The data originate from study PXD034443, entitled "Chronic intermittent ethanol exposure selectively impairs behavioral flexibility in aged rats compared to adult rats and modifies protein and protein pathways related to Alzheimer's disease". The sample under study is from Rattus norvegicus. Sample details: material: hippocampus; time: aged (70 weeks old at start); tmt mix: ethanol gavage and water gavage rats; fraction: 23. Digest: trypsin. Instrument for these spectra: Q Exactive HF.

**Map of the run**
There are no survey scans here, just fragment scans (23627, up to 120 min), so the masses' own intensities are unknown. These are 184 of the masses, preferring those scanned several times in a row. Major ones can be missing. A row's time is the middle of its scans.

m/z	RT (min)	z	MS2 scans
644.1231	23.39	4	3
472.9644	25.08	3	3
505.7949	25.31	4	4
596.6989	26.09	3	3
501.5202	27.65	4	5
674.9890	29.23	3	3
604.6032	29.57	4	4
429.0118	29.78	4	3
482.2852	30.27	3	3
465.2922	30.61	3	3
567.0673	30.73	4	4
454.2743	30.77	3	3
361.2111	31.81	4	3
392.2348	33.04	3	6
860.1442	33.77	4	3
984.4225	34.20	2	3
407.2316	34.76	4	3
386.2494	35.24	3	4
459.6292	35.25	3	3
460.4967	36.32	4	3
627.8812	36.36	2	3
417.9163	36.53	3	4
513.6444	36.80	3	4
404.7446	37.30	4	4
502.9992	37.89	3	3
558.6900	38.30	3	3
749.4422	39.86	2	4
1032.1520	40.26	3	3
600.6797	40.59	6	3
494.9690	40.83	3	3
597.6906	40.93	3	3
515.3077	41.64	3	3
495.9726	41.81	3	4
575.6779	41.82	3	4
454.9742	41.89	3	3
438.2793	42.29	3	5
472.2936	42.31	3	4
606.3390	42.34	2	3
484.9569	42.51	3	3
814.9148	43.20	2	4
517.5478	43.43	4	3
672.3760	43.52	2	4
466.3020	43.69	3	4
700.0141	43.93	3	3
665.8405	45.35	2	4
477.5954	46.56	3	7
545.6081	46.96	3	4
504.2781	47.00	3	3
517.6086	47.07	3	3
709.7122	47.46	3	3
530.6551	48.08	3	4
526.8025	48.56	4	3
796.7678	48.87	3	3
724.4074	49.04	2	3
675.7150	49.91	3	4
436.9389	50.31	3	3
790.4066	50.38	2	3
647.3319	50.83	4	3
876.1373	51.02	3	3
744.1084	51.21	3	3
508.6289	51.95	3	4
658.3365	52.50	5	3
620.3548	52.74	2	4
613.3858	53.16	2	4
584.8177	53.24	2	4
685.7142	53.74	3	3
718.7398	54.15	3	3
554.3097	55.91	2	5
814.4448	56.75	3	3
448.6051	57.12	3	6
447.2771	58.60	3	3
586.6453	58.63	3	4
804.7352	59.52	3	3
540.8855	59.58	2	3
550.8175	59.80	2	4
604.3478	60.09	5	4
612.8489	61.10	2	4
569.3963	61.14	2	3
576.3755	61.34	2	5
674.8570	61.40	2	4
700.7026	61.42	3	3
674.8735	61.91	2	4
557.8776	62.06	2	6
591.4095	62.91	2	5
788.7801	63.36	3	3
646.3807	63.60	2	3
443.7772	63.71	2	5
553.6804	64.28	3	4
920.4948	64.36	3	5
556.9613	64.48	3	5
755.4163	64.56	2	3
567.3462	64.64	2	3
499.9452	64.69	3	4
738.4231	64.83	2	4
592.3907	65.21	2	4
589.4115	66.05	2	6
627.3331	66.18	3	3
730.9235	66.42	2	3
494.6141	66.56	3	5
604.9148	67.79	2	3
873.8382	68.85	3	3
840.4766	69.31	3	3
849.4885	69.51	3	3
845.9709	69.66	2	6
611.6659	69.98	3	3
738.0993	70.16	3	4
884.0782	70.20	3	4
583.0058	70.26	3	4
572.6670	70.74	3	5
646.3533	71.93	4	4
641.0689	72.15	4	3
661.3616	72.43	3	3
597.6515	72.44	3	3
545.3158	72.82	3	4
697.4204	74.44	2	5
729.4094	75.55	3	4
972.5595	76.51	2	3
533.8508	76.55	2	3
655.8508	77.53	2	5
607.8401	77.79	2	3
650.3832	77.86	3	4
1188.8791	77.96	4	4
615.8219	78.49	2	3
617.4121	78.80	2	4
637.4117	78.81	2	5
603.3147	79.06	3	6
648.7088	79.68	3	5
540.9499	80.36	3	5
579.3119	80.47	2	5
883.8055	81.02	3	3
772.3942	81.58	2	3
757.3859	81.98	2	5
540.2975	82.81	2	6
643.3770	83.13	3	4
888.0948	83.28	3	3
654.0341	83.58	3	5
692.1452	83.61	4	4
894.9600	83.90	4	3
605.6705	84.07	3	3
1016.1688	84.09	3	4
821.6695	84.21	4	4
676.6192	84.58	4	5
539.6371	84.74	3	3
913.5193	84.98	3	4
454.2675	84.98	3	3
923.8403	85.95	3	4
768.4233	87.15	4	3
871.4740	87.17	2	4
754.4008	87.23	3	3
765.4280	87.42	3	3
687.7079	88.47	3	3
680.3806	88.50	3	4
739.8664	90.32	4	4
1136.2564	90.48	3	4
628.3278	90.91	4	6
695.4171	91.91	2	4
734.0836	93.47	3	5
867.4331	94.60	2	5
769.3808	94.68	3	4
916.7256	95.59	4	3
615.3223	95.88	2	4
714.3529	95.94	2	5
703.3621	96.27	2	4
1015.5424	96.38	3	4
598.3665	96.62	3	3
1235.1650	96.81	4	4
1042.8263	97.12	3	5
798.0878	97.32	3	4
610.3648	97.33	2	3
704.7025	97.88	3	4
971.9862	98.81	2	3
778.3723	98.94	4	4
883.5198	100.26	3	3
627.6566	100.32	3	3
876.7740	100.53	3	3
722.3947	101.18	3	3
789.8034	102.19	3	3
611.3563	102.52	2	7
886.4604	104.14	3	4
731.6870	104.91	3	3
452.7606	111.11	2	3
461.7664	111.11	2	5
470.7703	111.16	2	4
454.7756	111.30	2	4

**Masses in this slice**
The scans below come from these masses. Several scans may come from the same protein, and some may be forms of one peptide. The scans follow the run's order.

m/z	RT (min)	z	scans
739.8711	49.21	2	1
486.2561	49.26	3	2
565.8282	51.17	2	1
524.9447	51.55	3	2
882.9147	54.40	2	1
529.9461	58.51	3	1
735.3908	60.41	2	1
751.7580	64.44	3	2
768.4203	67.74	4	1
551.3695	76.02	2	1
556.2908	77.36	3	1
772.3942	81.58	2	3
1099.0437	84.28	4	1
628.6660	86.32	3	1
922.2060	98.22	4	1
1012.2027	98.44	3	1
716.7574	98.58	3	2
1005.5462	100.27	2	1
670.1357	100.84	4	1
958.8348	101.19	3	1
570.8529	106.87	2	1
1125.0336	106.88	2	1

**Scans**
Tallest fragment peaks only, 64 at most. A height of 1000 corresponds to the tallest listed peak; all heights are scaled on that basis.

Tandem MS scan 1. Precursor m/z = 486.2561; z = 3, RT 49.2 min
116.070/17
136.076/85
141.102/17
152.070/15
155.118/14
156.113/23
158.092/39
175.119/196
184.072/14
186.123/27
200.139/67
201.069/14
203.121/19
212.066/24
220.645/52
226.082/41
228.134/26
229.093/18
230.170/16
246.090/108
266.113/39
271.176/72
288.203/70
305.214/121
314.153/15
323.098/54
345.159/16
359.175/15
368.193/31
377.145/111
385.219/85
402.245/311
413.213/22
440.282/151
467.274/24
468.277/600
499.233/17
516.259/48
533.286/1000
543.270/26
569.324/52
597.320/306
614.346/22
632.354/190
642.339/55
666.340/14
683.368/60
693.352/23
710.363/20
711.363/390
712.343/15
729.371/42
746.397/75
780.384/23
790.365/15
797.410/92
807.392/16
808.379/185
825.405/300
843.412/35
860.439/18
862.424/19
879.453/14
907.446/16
Interpretation: [+304.2071]-YENNVMNIR, probability 0.99
What each peak is: 175.119 y1 | 288.203 y2 | 402.245 y3 | 533.286 y4 | 632.354 y5 | 746.397 y6 | 860.439 y7 | 468.277 b1 | 597.320 b2 | 711.363 b3 | 825.405 b4 | 158.092 y1-17 | 271.176 y2-17 | 385.219 y3-17 | 516.259 y4-17 | 729.371 y6-17 | 843.412 y7-17 | 693.352 b3-18 | 807.392 b4-18 | 808.379 b4-17 | 907.446 b5-17 | 440.282 a1 | 569.324 a2 | 683.368 a3 | 797.410 a4 | 200.139 internal NI-28 | 228.134 internal NI | 229.093 internal NN | 246.090 internal MN | 345.159 internal NVM | 359.175 internal MNI | 136.076 Imm-Y | 305.214 intact tag

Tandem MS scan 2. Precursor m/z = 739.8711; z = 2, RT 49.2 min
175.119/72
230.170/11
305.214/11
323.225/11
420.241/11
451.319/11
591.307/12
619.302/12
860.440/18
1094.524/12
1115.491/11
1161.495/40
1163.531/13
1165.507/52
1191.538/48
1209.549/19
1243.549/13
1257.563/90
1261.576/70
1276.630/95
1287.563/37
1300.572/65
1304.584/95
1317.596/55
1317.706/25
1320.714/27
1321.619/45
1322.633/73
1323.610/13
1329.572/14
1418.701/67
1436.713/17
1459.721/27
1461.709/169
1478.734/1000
Interpretation: [+304.2071]-YENNVMNIR with a sodium ion in place of a proton (+21.982 Da); the site is not settled, probability 0.40
What each peak is: 175.119 y1 | 860.440 y7 | 619.302 b2 | 1191.538 b7 | 591.307 a2 | 1478.734 p | 305.214 intact tag

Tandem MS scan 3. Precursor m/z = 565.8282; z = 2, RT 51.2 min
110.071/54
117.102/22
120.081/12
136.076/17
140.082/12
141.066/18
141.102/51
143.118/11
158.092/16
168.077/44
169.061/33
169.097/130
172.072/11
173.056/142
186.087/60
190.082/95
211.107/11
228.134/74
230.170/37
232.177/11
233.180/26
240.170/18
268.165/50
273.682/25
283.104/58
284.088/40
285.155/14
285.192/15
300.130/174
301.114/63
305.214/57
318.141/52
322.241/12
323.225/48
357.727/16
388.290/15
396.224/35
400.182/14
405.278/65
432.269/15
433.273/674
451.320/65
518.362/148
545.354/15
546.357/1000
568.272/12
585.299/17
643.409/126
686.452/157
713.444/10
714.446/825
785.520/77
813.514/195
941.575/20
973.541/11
Interpretation: [+304.2071]-QIPAVQGN, probability 0.99
What each peak is: 190.082 y2 | 318.141 y3 | 585.299 y6 | 433.273 b1 | 546.357 b2 | 643.409 b3 | 714.446 b4 | 813.514 b5 | 941.575 b6 | 172.072 y2-18 | 173.056 y2-17 | 300.130 y3-18 | 301.114 y3-17 | 400.182 y4-17 | 568.272 y6-17 | 405.278 a1 | 518.362 a2 | 686.452 a4 | 785.520 a5 | 141.102 internal PA-28 | 158.092 internal QG-28 | 169.097 internal PA | 186.087 internal QG | 228.134 internal VQ | 268.165 internal PAV | 285.155 internal VQG | 396.224 internal PAVQ | 305.214 intact tag

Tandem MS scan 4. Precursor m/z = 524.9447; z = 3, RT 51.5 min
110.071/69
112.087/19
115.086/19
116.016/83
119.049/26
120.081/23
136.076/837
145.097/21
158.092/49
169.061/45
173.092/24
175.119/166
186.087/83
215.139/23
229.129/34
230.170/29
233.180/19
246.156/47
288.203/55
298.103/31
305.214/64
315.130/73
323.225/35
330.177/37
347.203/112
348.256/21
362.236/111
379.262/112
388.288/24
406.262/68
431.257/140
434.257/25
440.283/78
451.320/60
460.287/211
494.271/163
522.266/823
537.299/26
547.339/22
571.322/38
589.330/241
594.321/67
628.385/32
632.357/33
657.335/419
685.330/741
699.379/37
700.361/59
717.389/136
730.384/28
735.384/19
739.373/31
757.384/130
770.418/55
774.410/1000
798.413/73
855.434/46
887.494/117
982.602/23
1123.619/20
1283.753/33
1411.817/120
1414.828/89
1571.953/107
Interpretation: [+304.2071]-GC[+57.0215]YIGQELTAR at M+1, probability 0.99
What each peak is: 175.119 y1 | 246.156 y2 | 347.203 y3 | 460.287 y4 | 589.330 y5 | 717.389 y6 | 774.410 y7 | 887.494 y8 | 362.236 b1 | 522.266 b2 | 685.330 b3 | 798.413 b4 | 855.434 b5 | 158.092 y1-17 | 229.129 y2-17 | 330.177 y3-17 | 571.322 y5-18 | 699.379 y6-18 | 700.361 y6-17 | 757.384 y7-17 | 494.271 a2 | 657.335 a3 | 770.418 a4 | 145.097 internal TA-28 | 173.092 internal TA | 186.087 internal GQ | 215.139 internal LT | 315.130 internal GQE | 112.087 Imm-R-17 | 136.076 Imm-Y | 305.214 intact tag

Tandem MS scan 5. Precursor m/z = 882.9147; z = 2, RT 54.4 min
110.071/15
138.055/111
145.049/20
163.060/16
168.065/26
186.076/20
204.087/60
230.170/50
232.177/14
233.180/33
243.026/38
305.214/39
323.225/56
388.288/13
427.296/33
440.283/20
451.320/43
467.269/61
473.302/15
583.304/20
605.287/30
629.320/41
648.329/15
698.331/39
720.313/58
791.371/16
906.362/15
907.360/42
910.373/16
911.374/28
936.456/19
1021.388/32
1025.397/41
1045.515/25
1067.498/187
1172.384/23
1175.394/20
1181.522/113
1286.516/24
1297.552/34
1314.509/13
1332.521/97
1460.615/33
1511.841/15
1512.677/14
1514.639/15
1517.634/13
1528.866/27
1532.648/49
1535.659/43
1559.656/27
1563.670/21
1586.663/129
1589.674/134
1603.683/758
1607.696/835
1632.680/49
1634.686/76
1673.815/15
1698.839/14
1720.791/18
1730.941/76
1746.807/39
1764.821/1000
Interpretation: [+304.2071]-YDDMATC[+57.0215]MK[+304.2071], carrying a sodium ion in place of a proton (+21.982 Da) at an undetermined site, probability 0.30
What each peak is: 451.320 y1 | 1045.515 y6 | 1297.552 y8 | 605.287 b2 | 720.313 b3 | 1314.509 b8 | 440.283 a1 | 1286.516 a8 | 1764.821 p | 305.214 intact tag

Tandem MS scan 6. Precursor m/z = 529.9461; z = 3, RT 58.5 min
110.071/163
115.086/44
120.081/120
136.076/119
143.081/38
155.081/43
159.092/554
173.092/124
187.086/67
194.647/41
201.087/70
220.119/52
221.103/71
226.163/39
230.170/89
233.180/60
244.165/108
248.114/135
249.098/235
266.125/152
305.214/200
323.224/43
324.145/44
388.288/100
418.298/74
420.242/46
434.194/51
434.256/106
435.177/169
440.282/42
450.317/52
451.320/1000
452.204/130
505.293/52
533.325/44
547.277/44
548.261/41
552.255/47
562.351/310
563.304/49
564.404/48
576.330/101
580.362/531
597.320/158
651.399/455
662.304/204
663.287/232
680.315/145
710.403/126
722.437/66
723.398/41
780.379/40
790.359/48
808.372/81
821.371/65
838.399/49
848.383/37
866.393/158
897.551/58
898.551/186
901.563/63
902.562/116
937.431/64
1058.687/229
Interpretation: QHWLDWAAEK[+304.2071], probability 0.99
What each peak is: 451.320 y1 | 226.163 y1(2+) | 580.362 y2 | 651.399 y3 | 722.437 y4 | 266.125 b2 | 452.204 b3 | 680.315 b5 | 866.393 b6 | 937.431 b7 | 562.351 y2-18 | 248.114 b2-18 | 249.098 b2-17 | 434.194 b3-18 | 435.177 b3-17 | 547.277 b4-18 | 548.261 b4-17 | 662.304 b5-18 | 663.287 b5-17 | 848.383 b6-18 | 838.399 a6 | 115.086 internal AA-28 | 143.081 internal AA | 173.092 internal AE-28 | 201.087 internal AE | 324.145 internal HW | 552.255 internal HWLD | 110.071 Imm-H | 159.092 Imm-W | 305.214 intact tag

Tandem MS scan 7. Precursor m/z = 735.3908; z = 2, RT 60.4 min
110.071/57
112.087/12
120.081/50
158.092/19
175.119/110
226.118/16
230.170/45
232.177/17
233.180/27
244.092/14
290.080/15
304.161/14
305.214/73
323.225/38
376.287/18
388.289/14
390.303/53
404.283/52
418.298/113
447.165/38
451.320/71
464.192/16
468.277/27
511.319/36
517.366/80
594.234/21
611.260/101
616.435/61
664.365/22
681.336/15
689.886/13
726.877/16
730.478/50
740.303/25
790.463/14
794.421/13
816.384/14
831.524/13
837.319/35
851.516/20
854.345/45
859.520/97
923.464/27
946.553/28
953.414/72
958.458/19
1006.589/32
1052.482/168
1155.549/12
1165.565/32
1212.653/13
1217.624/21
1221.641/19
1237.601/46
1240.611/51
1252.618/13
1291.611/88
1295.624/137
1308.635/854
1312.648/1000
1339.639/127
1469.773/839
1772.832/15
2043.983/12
Interpretation: [+304.2071]-IVVNEFC[+57.0215]ER, probability 0.99
What each peak is: 175.119 y1 | 304.161 y2 | 464.192 y3 | 611.260 y4 | 740.303 y5 | 854.345 y6 | 953.414 y7 | 1052.482 y8 | 418.298 b1 | 517.366 b2 | 616.435 b3 | 730.478 b4 | 859.520 b5 | 1006.589 b6 | 158.092 y1-17 | 447.165 y3-17 | 594.234 y4-17 | 837.319 y6-17 | 390.303 a1 | 831.524 a5 | 726.877 p-17(2+) | 1469.773 p | 112.087 Imm-R-17 | 120.081 Imm-F | 305.214 intact tag

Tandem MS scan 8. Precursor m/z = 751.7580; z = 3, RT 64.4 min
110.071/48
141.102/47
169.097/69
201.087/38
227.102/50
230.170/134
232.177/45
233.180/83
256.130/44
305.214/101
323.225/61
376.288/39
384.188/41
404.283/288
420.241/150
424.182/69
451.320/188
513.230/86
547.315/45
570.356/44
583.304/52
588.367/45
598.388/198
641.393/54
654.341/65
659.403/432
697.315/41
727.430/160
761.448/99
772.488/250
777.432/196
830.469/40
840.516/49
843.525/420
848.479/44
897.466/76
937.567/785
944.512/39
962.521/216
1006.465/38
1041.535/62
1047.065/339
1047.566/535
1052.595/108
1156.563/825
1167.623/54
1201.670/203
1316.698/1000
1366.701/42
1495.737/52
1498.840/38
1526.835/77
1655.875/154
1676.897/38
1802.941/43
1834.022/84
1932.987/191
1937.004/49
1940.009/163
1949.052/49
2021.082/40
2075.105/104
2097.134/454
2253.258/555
Interpretation: [+304.2071]-DYAK[+304.2071]DDPLEFK[+304.2071], probability 0.99
What each peak is: 451.320 y1 | 598.388 y2 | 727.430 y3 | 840.516 y4 | 937.567 y5 | 1052.595 y6 | 1167.623 y7 | 1834.022 y10 | 420.241 b1 | 583.304 b2 | 654.341 b3 | 1201.670 b5 | 1316.698 b6 | 1526.835 b8 | 1655.875 b9 | 1802.941 b10 | 1498.840 a8 | 2253.258 p | 305.214 intact tag

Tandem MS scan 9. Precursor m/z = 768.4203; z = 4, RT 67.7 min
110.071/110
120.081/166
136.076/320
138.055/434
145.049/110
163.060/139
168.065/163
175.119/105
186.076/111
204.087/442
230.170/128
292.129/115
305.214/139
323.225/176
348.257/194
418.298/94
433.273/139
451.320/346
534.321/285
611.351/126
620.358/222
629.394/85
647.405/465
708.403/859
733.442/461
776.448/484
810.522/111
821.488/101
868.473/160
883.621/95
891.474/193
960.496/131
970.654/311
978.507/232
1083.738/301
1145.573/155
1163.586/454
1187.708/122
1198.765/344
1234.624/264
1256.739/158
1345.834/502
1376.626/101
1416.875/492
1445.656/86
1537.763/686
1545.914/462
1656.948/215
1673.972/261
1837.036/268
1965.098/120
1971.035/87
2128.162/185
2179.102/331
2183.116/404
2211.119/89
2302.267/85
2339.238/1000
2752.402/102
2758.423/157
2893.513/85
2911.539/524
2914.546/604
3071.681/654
Interpretation: [+304.2071]-QTIEN[+0.9840]SQGAYQEAFDISK[+304.2071]K[+304.2071], probability 0.99
What each peak is: 451.320 y1 | 883.621 y2 | 970.654 y3 | 1083.738 y4 | 1198.765 y5 | 1345.834 y6 | 1416.875 y7 | 1545.914 y8 | 1673.972 y9 | 1837.036 y10 | 1965.098 y12 | 433.273 b1 | 534.321 b2 | 647.405 b3 | 776.448 b4 | 891.474 b5 | 978.507 b6 | 1163.586 b8 | 1234.624 b9 | 1656.948 y9-17 | 629.394 b3-18 | 960.496 b6-18 | 1145.573 b8-18 | 292.129 internal YQ | 120.081 Imm-F | 136.076 Imm-Y | 305.214 intact tag

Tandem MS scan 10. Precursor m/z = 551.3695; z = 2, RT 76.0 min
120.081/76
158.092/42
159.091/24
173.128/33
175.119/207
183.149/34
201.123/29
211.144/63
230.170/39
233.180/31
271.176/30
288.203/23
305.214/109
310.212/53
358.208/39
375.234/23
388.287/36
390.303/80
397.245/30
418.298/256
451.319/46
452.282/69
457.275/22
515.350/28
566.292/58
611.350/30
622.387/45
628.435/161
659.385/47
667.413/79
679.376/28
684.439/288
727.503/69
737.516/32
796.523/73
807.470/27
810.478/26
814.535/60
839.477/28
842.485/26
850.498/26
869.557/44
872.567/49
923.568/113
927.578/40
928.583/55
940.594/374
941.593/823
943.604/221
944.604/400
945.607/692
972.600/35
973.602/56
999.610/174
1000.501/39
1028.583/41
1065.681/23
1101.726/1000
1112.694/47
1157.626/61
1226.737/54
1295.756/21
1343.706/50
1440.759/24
Interpretation: [+304.2071]-LPLVSLR, probability 0.99
What each peak is: 175.119 y1 | 288.203 y2 | 375.234 y3 | 684.439 y6 | 418.298 b1 | 515.350 b2 | 628.435 b3 | 727.503 b4 | 814.535 b5 | 158.092 y1-17 | 271.176 y2-17 | 358.208 y3-17 | 457.275 y4-17 | 667.413 y6-17 | 796.523 b5-18 | 390.303 a1 | 1101.726 p | 310.212 internal PLV | 397.245 internal PLVS | 305.214 intact tag

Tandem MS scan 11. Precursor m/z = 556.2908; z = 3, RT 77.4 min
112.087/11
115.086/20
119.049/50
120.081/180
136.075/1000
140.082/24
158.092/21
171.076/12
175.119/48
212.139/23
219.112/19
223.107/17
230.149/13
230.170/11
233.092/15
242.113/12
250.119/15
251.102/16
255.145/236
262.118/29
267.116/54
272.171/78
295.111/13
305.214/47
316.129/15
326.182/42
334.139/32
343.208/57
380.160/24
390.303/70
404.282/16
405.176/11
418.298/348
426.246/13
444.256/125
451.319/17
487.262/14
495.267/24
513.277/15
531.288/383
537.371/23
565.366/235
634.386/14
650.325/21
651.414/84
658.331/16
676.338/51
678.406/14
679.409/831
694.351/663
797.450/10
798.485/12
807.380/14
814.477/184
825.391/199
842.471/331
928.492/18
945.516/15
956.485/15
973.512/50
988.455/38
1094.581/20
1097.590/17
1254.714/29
Interpretation: [+304.2071]-LFNYMYSTAPR, probability 0.99
What each peak is: 175.119 y1 | 272.171 y2 | 343.208 y3 | 444.256 y4 | 531.288 y5 | 694.351 y6 | 825.391 y7 | 988.455 y8 | 418.298 b1 | 565.366 b2 | 679.409 b3 | 842.471 b4 | 973.512 b5 | 158.092 y1-17 | 255.145 y2-17 | 326.182 y3-17 | 426.246 y4-18 | 513.277 y5-18 | 676.338 y6-18 | 807.380 y7-18 | 956.485 b5-17 | 390.303 a1 | 537.371 a2 | 651.414 a3 | 814.477 a4 | 945.516 a5 | 223.107 internal YS-28 | 233.092 internal YS-18 | 251.102 internal YS | 262.118 internal FN | 267.116 internal YM-28 | 295.111 internal YM | 112.087 Imm-R-17 | 120.081 Imm-F | 136.075 Imm-Y | 305.214 intact tag

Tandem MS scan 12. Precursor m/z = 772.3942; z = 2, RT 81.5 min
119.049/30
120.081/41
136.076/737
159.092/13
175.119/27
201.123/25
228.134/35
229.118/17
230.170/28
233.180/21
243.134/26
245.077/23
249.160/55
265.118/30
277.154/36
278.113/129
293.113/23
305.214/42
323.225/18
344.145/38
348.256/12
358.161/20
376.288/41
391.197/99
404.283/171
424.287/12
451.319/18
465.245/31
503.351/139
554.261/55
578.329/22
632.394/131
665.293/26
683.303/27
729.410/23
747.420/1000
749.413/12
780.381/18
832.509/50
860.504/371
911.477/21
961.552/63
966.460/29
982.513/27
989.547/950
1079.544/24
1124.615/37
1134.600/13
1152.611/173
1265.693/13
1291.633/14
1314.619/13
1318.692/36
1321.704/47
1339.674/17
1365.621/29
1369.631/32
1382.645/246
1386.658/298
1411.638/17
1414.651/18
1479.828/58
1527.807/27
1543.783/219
Interpretation: [+304.2071]-C[+57.0215]IWFALC[+57.0215]NR, probability 0.90
What each peak is: 175.119 y1 | 780.381 y6 | 966.460 y7 | 1079.544 y8 | 465.245 b1 | 578.329 b2 | 911.477 b4 | 982.513 b5 | 1543.783 p | 120.081 Imm-F | 159.092 Imm-W | 305.214 intact tag

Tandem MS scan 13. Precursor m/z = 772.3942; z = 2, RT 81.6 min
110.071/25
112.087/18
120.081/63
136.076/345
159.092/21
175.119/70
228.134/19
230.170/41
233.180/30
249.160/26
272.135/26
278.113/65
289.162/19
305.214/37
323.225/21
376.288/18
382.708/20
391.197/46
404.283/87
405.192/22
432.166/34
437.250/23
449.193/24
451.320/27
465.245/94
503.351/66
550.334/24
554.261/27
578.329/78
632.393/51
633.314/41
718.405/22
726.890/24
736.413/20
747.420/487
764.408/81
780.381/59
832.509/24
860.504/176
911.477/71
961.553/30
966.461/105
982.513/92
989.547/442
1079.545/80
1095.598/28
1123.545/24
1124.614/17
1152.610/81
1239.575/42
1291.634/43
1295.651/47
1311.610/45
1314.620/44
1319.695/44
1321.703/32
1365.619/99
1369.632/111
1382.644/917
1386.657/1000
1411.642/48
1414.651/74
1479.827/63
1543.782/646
The same precursor as scan 12 and at about the same time. Recurring here: scan 12's b1, b2, b4, b5, y1, y6, y7 and y8.
Interpretation: [+304.2071]-C[+57.0215]IWFALC[+57.0215]NR, probability 0.99
What each peak is: 175.119 y1 | 289.162 y2 | 449.193 y3 | 633.314 y5 | 780.381 y6 | 966.461 y7 | 1079.545 y8 | 465.245 b1 | 578.329 b2 | 764.408 b3 | 911.477 b4 | 982.513 b5 | 1095.598 b6 | 272.135 y2-17 | 432.166 y3-17 | 437.250 a1 | 550.334 a2 | 736.413 a3 | 1543.782 p | 112.087 Imm-R-17 | 120.081 Imm-F | 159.092 Imm-W | 305.214 intact tag

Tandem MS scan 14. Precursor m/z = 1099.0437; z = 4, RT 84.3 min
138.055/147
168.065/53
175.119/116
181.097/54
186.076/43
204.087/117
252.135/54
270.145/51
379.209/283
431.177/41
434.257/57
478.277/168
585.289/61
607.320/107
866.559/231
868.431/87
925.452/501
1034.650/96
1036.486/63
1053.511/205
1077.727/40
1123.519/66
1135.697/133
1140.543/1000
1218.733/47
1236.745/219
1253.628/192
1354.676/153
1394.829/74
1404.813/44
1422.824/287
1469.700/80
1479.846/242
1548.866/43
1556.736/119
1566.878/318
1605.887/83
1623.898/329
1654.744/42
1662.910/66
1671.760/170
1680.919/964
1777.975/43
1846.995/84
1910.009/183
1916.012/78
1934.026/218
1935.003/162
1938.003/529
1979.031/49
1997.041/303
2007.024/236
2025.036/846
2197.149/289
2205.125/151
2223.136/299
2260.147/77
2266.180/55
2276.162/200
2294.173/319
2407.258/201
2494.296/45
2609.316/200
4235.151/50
Interpretation: [+304.2071]-EK[+304.2071]PATTWGSGGPC[+57.0215]SPTALSDIDSDTISQGNFEVGFR, probability 0.99
What each peak is: 175.119 y1 | 379.209 y3 | 478.277 y4 | 607.320 y5 | 868.431 y7 | 925.452 y8 | 1053.511 y9 | 1140.543 y10 | 1253.628 y11 | 1354.676 y12 | 1469.700 y13 | 1556.736 y14 | 1671.760 y15 | 434.257 b1 | 866.559 b2 | 1034.650 b4 | 1135.697 b5 | 1236.745 b6 | 1422.824 b7 | 1479.846 b8 | 1566.878 b9 | 1623.898 b10 | 1680.919 b11 | 1777.975 b12 | 1938.003 b13 | 2025.036 b14 | 2223.136 b16 | 2294.173 b17 | 2407.258 b18 | 2494.296 b19 | 2609.316 b20 | 1036.486 y9-17 | 1123.519 y10-17 | 1654.744 y15-17 | 1218.733 b6-18 | 1404.813 b7-18 | 1548.866 b9-18 | 1605.887 b10-18 | 1662.910 b11-18 | 2007.024 b14-18 | 2205.125 b16-18 | 2276.162 b17-18 | 1394.829 a7 | 1910.009 a13 | 1997.041 a14 | 2266.180 a17 | 252.135 internal PAT-18 | 270.145 internal PAT | 431.177 internal SDID | 585.289 internal PTALSD

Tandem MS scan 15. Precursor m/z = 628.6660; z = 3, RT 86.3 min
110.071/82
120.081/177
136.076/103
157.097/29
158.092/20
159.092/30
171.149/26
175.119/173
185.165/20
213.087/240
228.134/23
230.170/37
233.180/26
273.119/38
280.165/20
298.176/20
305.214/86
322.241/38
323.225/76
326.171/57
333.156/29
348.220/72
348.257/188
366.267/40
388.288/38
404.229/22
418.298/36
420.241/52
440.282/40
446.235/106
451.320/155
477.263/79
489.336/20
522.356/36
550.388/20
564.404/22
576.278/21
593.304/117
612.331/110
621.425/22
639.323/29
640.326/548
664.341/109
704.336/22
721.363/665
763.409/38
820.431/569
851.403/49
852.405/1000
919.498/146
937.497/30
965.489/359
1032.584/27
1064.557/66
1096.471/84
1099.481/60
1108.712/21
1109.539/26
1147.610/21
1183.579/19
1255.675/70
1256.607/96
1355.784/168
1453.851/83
Interpretation: [+304.2071]-N[+0.9840]GYPDLVVGAFGVDR, probability 0.99
What each peak is: 175.119 y1 | 446.235 y4 | 593.304 y5 | 664.341 y6 | 721.363 y7 | 820.431 y8 | 919.498 y9 | 1032.584 y10 | 1147.610 y11 | 420.241 b1 | 477.263 b2 | 640.326 b3 | 852.405 b5 | 965.489 b6 | 1064.557 b7 | 158.092 y1-17 | 273.119 y2-17 | 576.278 y5-17 | 704.336 y7-17 | 612.331 a3 | 937.497 a6 | 157.097 internal VG | 213.087 internal PD | 228.134 internal VGA | 326.171 internal PDL | 333.156 internal GAFG | 120.081 Imm-F | 136.076 Imm-Y | 305.214 intact tag

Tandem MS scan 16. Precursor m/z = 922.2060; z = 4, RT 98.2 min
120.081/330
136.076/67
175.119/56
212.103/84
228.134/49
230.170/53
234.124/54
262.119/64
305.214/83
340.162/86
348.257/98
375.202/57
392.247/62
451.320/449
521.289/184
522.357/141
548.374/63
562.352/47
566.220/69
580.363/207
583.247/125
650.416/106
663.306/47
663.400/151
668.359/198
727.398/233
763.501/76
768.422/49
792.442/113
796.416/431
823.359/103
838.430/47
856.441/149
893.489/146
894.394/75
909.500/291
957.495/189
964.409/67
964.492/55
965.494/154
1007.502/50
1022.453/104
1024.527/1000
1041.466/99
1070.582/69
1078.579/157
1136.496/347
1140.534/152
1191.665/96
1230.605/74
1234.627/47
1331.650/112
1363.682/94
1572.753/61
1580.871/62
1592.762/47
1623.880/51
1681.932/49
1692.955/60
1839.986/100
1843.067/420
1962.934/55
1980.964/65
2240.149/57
Interpretation: [+304.2071]-SEFQIDPNQQDINFINFTC[+57.0215]LTEM[+15.9949]EK[+304.2071], probability 0.99
What each peak is: 451.320 y1 | 580.363 y2 | 727.398 y3 | 856.441 y4 | 957.495 y5 | 1070.582 y6 | 1230.605 y7 | 1331.650 y8 | 1592.762 y10 | 392.247 b1 | 521.289 b2 | 668.359 b3 | 796.416 b4 | 909.500 b5 | 1024.527 b6 | 1363.682 b9 | 1980.964 b14 | 562.352 y2-18 | 663.400 y3-64 | 792.442 y4-64 | 838.430 y4-18 | 893.489 y5-64 | 1007.502 b6-17 | 768.422 a4 | 212.103 internal PN | 228.134 internal IN | 234.124 internal NF-28 | 262.119 internal NF | 340.162 internal PNQ | 375.202 internal INF | 583.247 internal PNQQD | 120.081 Imm-F | 305.214 intact tag

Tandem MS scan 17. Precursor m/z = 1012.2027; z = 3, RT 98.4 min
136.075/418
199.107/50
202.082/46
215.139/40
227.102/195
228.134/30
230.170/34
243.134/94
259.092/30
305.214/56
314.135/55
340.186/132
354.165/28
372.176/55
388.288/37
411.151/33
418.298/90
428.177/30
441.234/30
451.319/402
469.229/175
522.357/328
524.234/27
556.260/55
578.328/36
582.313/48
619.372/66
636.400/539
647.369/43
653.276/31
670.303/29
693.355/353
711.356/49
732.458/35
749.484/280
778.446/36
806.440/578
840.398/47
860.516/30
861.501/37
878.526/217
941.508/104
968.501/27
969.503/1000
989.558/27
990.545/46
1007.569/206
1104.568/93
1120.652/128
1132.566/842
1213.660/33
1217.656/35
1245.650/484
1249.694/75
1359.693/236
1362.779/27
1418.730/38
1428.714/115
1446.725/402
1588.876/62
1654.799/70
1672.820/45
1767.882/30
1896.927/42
Interpretation: [+304.2071]-LC[+57.0215]DLYYINSPELELEELNAK[+304.2071], probability 0.99
What each peak is: 451.319 y1 | 522.357 y2 | 636.400 y3 | 749.484 y4 | 878.526 y5 | 1007.569 y6 | 1120.652 y7 | 1249.694 y8 | 1362.779 y9 | 1588.876 y11 | 418.298 b1 | 578.328 b2 | 693.355 b3 | 806.440 b4 | 969.503 b5 | 1132.566 b6 | 1245.650 b7 | 1359.693 b8 | 1446.725 b9 | 1672.820 b11 | 619.372 y3-17 | 732.458 y4-17 | 860.516 y5-18 | 861.501 y5-17 | 989.558 y6-18 | 990.545 y6-17 | 1428.714 b9-18 | 1654.799 b11-18 | 1767.882 b12-18 | 1896.927 b13-18 | 778.446 a4 | 941.508 a5 | 1104.568 a6 | 1217.656 a7 | 1418.730 a9 | 199.107 internal PE-28 | 202.082 internal NS | 215.139 internal EL-28 | 227.102 internal PE | 228.134 internal IN | 243.134 internal EL | 259.092 internal EE | 314.135 internal SPE | 340.186 internal PEL | 354.165 internal ELE-18 | 372.176 internal ELE | 428.177 internal NSPE | 469.229 internal PELE | 582.313 internal PELEL | 711.356 internal PELELE | 136.075 Imm-Y | 305.214 intact tag

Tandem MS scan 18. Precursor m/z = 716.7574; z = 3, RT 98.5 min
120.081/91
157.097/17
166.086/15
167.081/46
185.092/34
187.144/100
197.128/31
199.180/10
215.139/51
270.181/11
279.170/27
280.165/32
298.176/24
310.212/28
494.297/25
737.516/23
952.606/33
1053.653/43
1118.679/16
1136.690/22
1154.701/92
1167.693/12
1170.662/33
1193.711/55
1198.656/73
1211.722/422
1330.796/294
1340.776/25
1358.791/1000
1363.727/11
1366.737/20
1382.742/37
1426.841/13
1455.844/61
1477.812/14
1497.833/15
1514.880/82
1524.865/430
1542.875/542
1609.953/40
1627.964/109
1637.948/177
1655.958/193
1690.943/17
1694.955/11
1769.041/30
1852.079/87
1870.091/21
Interpretation: [+304.2071]-K[+304.2071]SQTTGFPSLITIF, probability 0.99
What each peak is: 166.086 y1 | 279.170 y2 | 737.516 b1 | 952.606 b3 | 1053.653 b4 | 1154.701 b5 | 1211.722 b6 | 1358.791 b7 | 1455.844 b8 | 1542.875 b9 | 1655.958 b10 | 1769.041 b11 | 1870.091 b12 | 1136.690 b5-18 | 1193.711 b6-18 | 1340.776 b7-18 | 1524.865 b9-18 | 1637.948 b10-18 | 1852.079 b12-18 | 1330.796 a7 | 1514.880 a9 | 1627.964 a10 | 157.097 internal PS-28 | 167.081 internal PS-18 | 185.092 internal PS | 187.144 internal IT-28 | 197.128 internal IT-18 | 215.139 internal IT | 280.165 internal PSL-18 | 298.176 internal PSL | 120.081 Imm-F

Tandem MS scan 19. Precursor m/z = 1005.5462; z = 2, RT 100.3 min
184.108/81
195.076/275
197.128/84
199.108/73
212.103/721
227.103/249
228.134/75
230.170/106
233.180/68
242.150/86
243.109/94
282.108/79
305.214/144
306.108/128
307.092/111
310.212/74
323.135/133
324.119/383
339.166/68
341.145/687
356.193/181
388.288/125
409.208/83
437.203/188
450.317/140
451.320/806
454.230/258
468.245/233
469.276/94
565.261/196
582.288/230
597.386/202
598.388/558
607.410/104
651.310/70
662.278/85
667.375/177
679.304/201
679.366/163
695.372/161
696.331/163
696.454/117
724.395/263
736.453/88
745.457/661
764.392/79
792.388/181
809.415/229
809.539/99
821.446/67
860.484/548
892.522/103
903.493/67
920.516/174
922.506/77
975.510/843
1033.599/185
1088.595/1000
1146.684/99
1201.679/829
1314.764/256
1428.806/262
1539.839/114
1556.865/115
Interpretation: NPELQNLLLDDFFK[+304.2071], probability 0.99
What each peak is: 451.320 y1 | 598.388 y2 | 745.457 y3 | 860.484 y4 | 975.510 y5 | 1088.595 y6 | 1201.679 y7 | 1314.764 y8 | 1428.806 y9 | 1556.865 y10 | 212.103 b2 | 341.145 b3 | 454.230 b4 | 582.288 b5 | 696.331 b6 | 809.415 b7 | 922.506 b8 | 1539.839 y10-17 | 195.076 b2-17 | 323.135 b3-18 | 324.119 b3-17 | 437.203 b4-17 | 565.261 b5-17 | 679.304 b6-17 | 792.388 b7-17 | 184.108 a2 | 199.108 internal PE-28 | 227.103 internal PE | 228.134 internal NL | 242.150 internal LQ | 243.109 internal QN | 356.193 internal LQN | 468.245 internal PELQ | 469.276 internal LQNL | 695.372 internal PELQNL | 305.214 intact tag

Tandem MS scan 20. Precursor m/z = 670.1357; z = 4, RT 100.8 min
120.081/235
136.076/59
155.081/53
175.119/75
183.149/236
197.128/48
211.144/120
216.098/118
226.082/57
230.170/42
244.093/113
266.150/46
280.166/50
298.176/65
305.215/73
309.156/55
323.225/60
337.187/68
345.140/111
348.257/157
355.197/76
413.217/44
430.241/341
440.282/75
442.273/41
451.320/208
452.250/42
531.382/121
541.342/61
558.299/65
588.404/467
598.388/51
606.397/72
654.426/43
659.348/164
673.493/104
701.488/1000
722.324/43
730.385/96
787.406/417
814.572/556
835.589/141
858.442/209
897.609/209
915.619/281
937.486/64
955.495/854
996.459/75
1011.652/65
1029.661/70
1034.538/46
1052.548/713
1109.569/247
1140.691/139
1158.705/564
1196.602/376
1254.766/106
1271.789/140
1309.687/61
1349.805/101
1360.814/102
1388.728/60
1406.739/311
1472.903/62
Interpretation: [+304.2071]-LLGLLTNELPLSGPPAGATQPSAR, probability 0.99
What each peak is: 175.119 y1 | 430.241 y4 | 558.299 y5 | 659.348 y6 | 730.385 y7 | 787.406 y8 | 858.442 y9 | 955.495 y10 | 1052.548 y11 | 1109.569 y12 | 1196.602 y13 | 1309.687 y14 | 1406.739 y15 | 531.382 b2 | 588.404 b3 | 701.488 b4 | 814.572 b5 | 915.619 b6 | 1029.661 b7 | 1158.705 b8 | 1271.789 b9 | 413.217 y4-17 | 937.486 y10-18 | 1034.538 y11-18 | 1388.728 y15-18 | 897.609 b6-18 | 1011.652 b7-18 | 1140.691 b8-18 | 1254.766 b9-17 | 673.493 a4 | 155.081 internal GP | 183.149 internal LP-28 | 211.144 internal LP | 216.098 internal TN | 226.082 internal NE-18 | 244.093 internal NE | 266.150 internal PPA | 280.166 internal PLS-18 | 298.176 internal PLS | 345.140 internal TNE | 355.197 internal PLSG | 452.250 internal PLSGP | 305.215 intact tag

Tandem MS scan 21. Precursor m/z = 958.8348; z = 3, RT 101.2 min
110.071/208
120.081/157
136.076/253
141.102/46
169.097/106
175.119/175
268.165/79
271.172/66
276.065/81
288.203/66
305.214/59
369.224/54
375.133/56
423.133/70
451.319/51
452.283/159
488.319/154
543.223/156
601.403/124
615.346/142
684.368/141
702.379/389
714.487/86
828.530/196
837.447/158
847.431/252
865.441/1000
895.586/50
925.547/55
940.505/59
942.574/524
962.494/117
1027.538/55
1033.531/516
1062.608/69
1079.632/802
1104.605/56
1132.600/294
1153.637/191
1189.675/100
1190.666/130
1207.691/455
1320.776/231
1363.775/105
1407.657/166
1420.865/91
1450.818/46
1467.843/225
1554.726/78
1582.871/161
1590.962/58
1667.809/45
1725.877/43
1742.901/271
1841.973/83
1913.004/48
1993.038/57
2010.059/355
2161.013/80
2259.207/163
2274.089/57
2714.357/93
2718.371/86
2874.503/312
Interpretation: [+304.2071]-FYSYPAVC[+57.0215]DFLQHNNLLSILR, probability 0.99
What each peak is: 175.119 y1 | 288.203 y2 | 488.319 y4 | 601.403 y5 | 714.487 y6 | 828.530 y7 | 942.574 y8 | 1079.632 y9 | 1207.691 y10 | 1320.776 y11 | 1467.843 y12 | 1582.871 y13 | 1742.901 y14 | 1841.973 y15 | 1913.004 y16 | 2010.059 y17 | 452.283 b1 | 615.346 b2 | 702.379 b3 | 865.441 b4 | 962.494 b5 | 1033.531 b6 | 1132.600 b7 | 1407.657 b9 | 1554.726 b10 | 1667.809 b11 | 2161.013 b15 | 2274.089 b16 | 925.547 y8-17 | 1062.608 y9-17 | 1189.675 y10-18 | 1190.666 y10-17 | 1450.818 y12-17 | 1725.877 y14-17 | 1993.038 y17-17 | 684.368 b3-18 | 847.431 b4-18 | 837.447 a4 | 1104.605 a7 | 2874.503 p | 141.102 internal PA-28 | 169.097 internal PA | 268.165 internal PAV | 276.065 internal C[+57.0215]D | 375.133 internal VC[+57.0215]D | 423.133 internal C[+57.0215]DF | 543.223 internal PAVC[+57.0215]D | 110.071 Imm-H | 120.081 Imm-F | 136.076 Imm-Y | 305.214 intact tag

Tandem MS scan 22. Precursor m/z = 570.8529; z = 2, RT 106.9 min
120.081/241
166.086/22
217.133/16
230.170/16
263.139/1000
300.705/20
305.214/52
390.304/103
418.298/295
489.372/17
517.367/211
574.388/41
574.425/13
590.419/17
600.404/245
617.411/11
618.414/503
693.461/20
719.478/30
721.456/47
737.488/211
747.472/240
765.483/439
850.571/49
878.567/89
Interpretation: [+304.2071]-IVTFIPF, probability 0.99
What each peak is: 166.086 y1 | 263.139 y2 | 418.298 b1 | 517.367 b2 | 618.414 b3 | 765.483 b4 | 878.567 b5 | 600.404 b3-18 | 747.472 b4-18 | 390.304 a1 | 489.372 a2 | 590.419 a3 | 737.488 a4 | 850.571 a5 | 120.081 Imm-F | 305.214 intact tag

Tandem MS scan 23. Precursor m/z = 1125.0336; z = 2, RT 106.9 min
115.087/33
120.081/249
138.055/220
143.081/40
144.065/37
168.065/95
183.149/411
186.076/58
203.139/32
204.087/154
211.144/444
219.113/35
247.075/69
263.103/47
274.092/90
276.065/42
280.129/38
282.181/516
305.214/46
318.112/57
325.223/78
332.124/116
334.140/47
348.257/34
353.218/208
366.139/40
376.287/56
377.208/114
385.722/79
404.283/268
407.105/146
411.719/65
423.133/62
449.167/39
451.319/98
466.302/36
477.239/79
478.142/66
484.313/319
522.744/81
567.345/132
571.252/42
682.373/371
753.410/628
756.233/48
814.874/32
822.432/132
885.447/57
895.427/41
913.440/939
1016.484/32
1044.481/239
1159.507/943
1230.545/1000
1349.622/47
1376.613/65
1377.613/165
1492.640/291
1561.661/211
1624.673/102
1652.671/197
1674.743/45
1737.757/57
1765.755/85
Interpretation: [+304.2071]-VYDAC[+57.0215]MDAFDC[+57.0215]LPLAAL, probability 0.99
What each peak is: 203.139 y2 | 484.313 y5 | 404.283 b1 | 567.345 b2 | 682.373 b3 | 753.410 b4 | 913.440 b5 | 1044.481 b6 | 1159.507 b7 | 1230.545 b8 | 1377.613 b9 | 1492.640 b10 | 1652.671 b11 | 1765.755 b12 | 895.427 b5-18 | 376.287 a1 | 885.447 a5 | 1016.484 a6 | 1349.622 a9 | 1624.673 a11 | 1737.757 a12 | 115.087 internal AA-28 | 143.081 internal AA | 183.149 internal LP-28 | 211.144 internal LP | 219.113 internal AF | 247.075 internal MD | 263.103 internal FD | 276.065 internal DC[+57.0215] | 282.181 internal PLA | 318.112 internal MDA | 334.140 internal DAF | 353.218 internal PLAA | 407.105 internal C[+57.0215]MD | 423.133 internal FDC[+57.0215] | 449.167 internal DAFD | 478.142 internal DAC[+57.0215]M | 120.081 Imm-F | 305.214 intact tag

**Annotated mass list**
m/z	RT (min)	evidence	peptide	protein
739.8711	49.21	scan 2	[+304.2071]-YENNVMNIR + a sodium ion in place of a proton (+21.982 Da) (site open) (only a guess)	Ppp3ca (or a close relative), if the peptide is right
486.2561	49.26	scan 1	[+304.2071]-YENNVMNIR	Ppp3ca (or a close relative)
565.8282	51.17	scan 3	[+304.2071]-QIPAVQGN	Slc15a2
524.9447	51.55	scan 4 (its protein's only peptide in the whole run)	[+304.2071]-GC[+57.0215]YIGQELTAR at M+1	Iba57 (rests on one peptide)
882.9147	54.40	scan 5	[+304.2071]-YDDMATC[+57.0215]MK[+304.2071] plus a sodium ion in place of a proton (+21.982 Da), site not determined (only a guess)	Ywhaq, if the peptide is right
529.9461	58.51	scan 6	QHWLDWAAEK[+304.2071]	Slc15a2
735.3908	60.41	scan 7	[+304.2071]-IVVNEFC[+57.0215]ER	Slc15a2 (or a close relative)
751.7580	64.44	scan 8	[+304.2071]-DYAK[+304.2071]DDPLEFK[+304.2071]	Itgav
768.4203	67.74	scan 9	[+304.2071]-QTIEN[+0.9840]SQGAYQEAFDISK[+304.2071]K[+304.2071]	Ywhaq
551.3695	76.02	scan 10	[+304.2071]-LPLVSLR	Vps13a
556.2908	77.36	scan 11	[+304.2071]-LFNYMYSTAPR	Pdk1
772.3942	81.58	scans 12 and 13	[+304.2071]-C[+57.0215]IWFALC[+57.0215]NR	Slc15a2
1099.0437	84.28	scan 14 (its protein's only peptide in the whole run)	[+304.2071]-EK[+304.2071]PATTWGSGGPC[+57.0215]SPTALSDIDSDTISQGNFEVGFR	Kndc1 (rests on one peptide)
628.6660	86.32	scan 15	[+304.2071]-N[+0.9840]GYPDLVVGAFGVDR	Itgav
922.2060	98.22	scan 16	[+304.2071]-SEFQIDPNQQDINFINFTC[+57.0215]LTEM[+15.9949]EK[+304.2071]	Vps13a
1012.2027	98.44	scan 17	[+304.2071]-LC[+57.0215]DLYYINSPELELEELNAK[+304.2071]	a variant or close relative of Pdk1
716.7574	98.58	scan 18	[+304.2071]-K[+304.2071]SQTTGFPSLITIF	Ppp3ca (or a close relative)
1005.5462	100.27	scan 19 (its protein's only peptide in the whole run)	NPELQNLLLDDFFK[+304.2071]	6-phosphogluconate dehydrogenase, decarboxylating (Q7TP11) (rests on one peptide)
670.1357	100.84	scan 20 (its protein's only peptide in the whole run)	[+304.2071]-LLGLLTNELPLSGPPAGATQPSAR	Iba57 (rests on one peptide)
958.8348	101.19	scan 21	[+304.2071]-FYSYPAVC[+57.0215]DFLQHNNLLSILR	Ppp3ca
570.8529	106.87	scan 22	[+304.2071]-IVTFIPF	Vps13a
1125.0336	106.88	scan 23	[+304.2071]-VYDAC[+57.0215]MDAFDC[+57.0215]LPLAAL	Ppp3ca

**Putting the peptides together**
- Scans 1, 18, 21 and 23: 4 peptides of Protein phosphatase 3 catalytic subunit alpha (Ppp3ca, P63329). These scans cover residues 174-190, 259-279, 293-306 and 324-332 of its 521 residues. 2 of the peptides could also come from a close relative. Scan 2 may belong here too.
- Scans 3, 6, 7, 12 and 13: 4 peptides of Solute carrier family 15 member 2 (Slc15a2, Q63424). These scans cover residues 49-57, 258-266, 278-287 and 711-718 of its 729 residues. 1 of the peptides could also come from a close relative.
- Scans 4 and 20: 2 peptides of Iron-sulfur cluster assembly factor IBA57, mitochondrial (Iba57, D4ADG2). These scans cover residues 70-93 and 259-269 of its 358 residues.
- Scans 8 and 15: 2 peptides of Integrin subunit alpha V (Itgav, F1LZX9). These scans cover residues 109-119 and 447-461 of its 1043 residues.
- Scans 10, 16 and 22: 3 peptides of Vacuolar protein sorting 13 homolog A (Vps13a, A0A8I5ZVN0). These scans cover residues 768-774, 2160-2184 and 2301-2307 of its 3456 residues.
- Scans 11 and 17: 2 peptides of [Pyruvate dehydrogenase (acetyl-transferring)] kinase isozyme 1, mitochondrial (Pdk1, Q63065) or of its close relatives.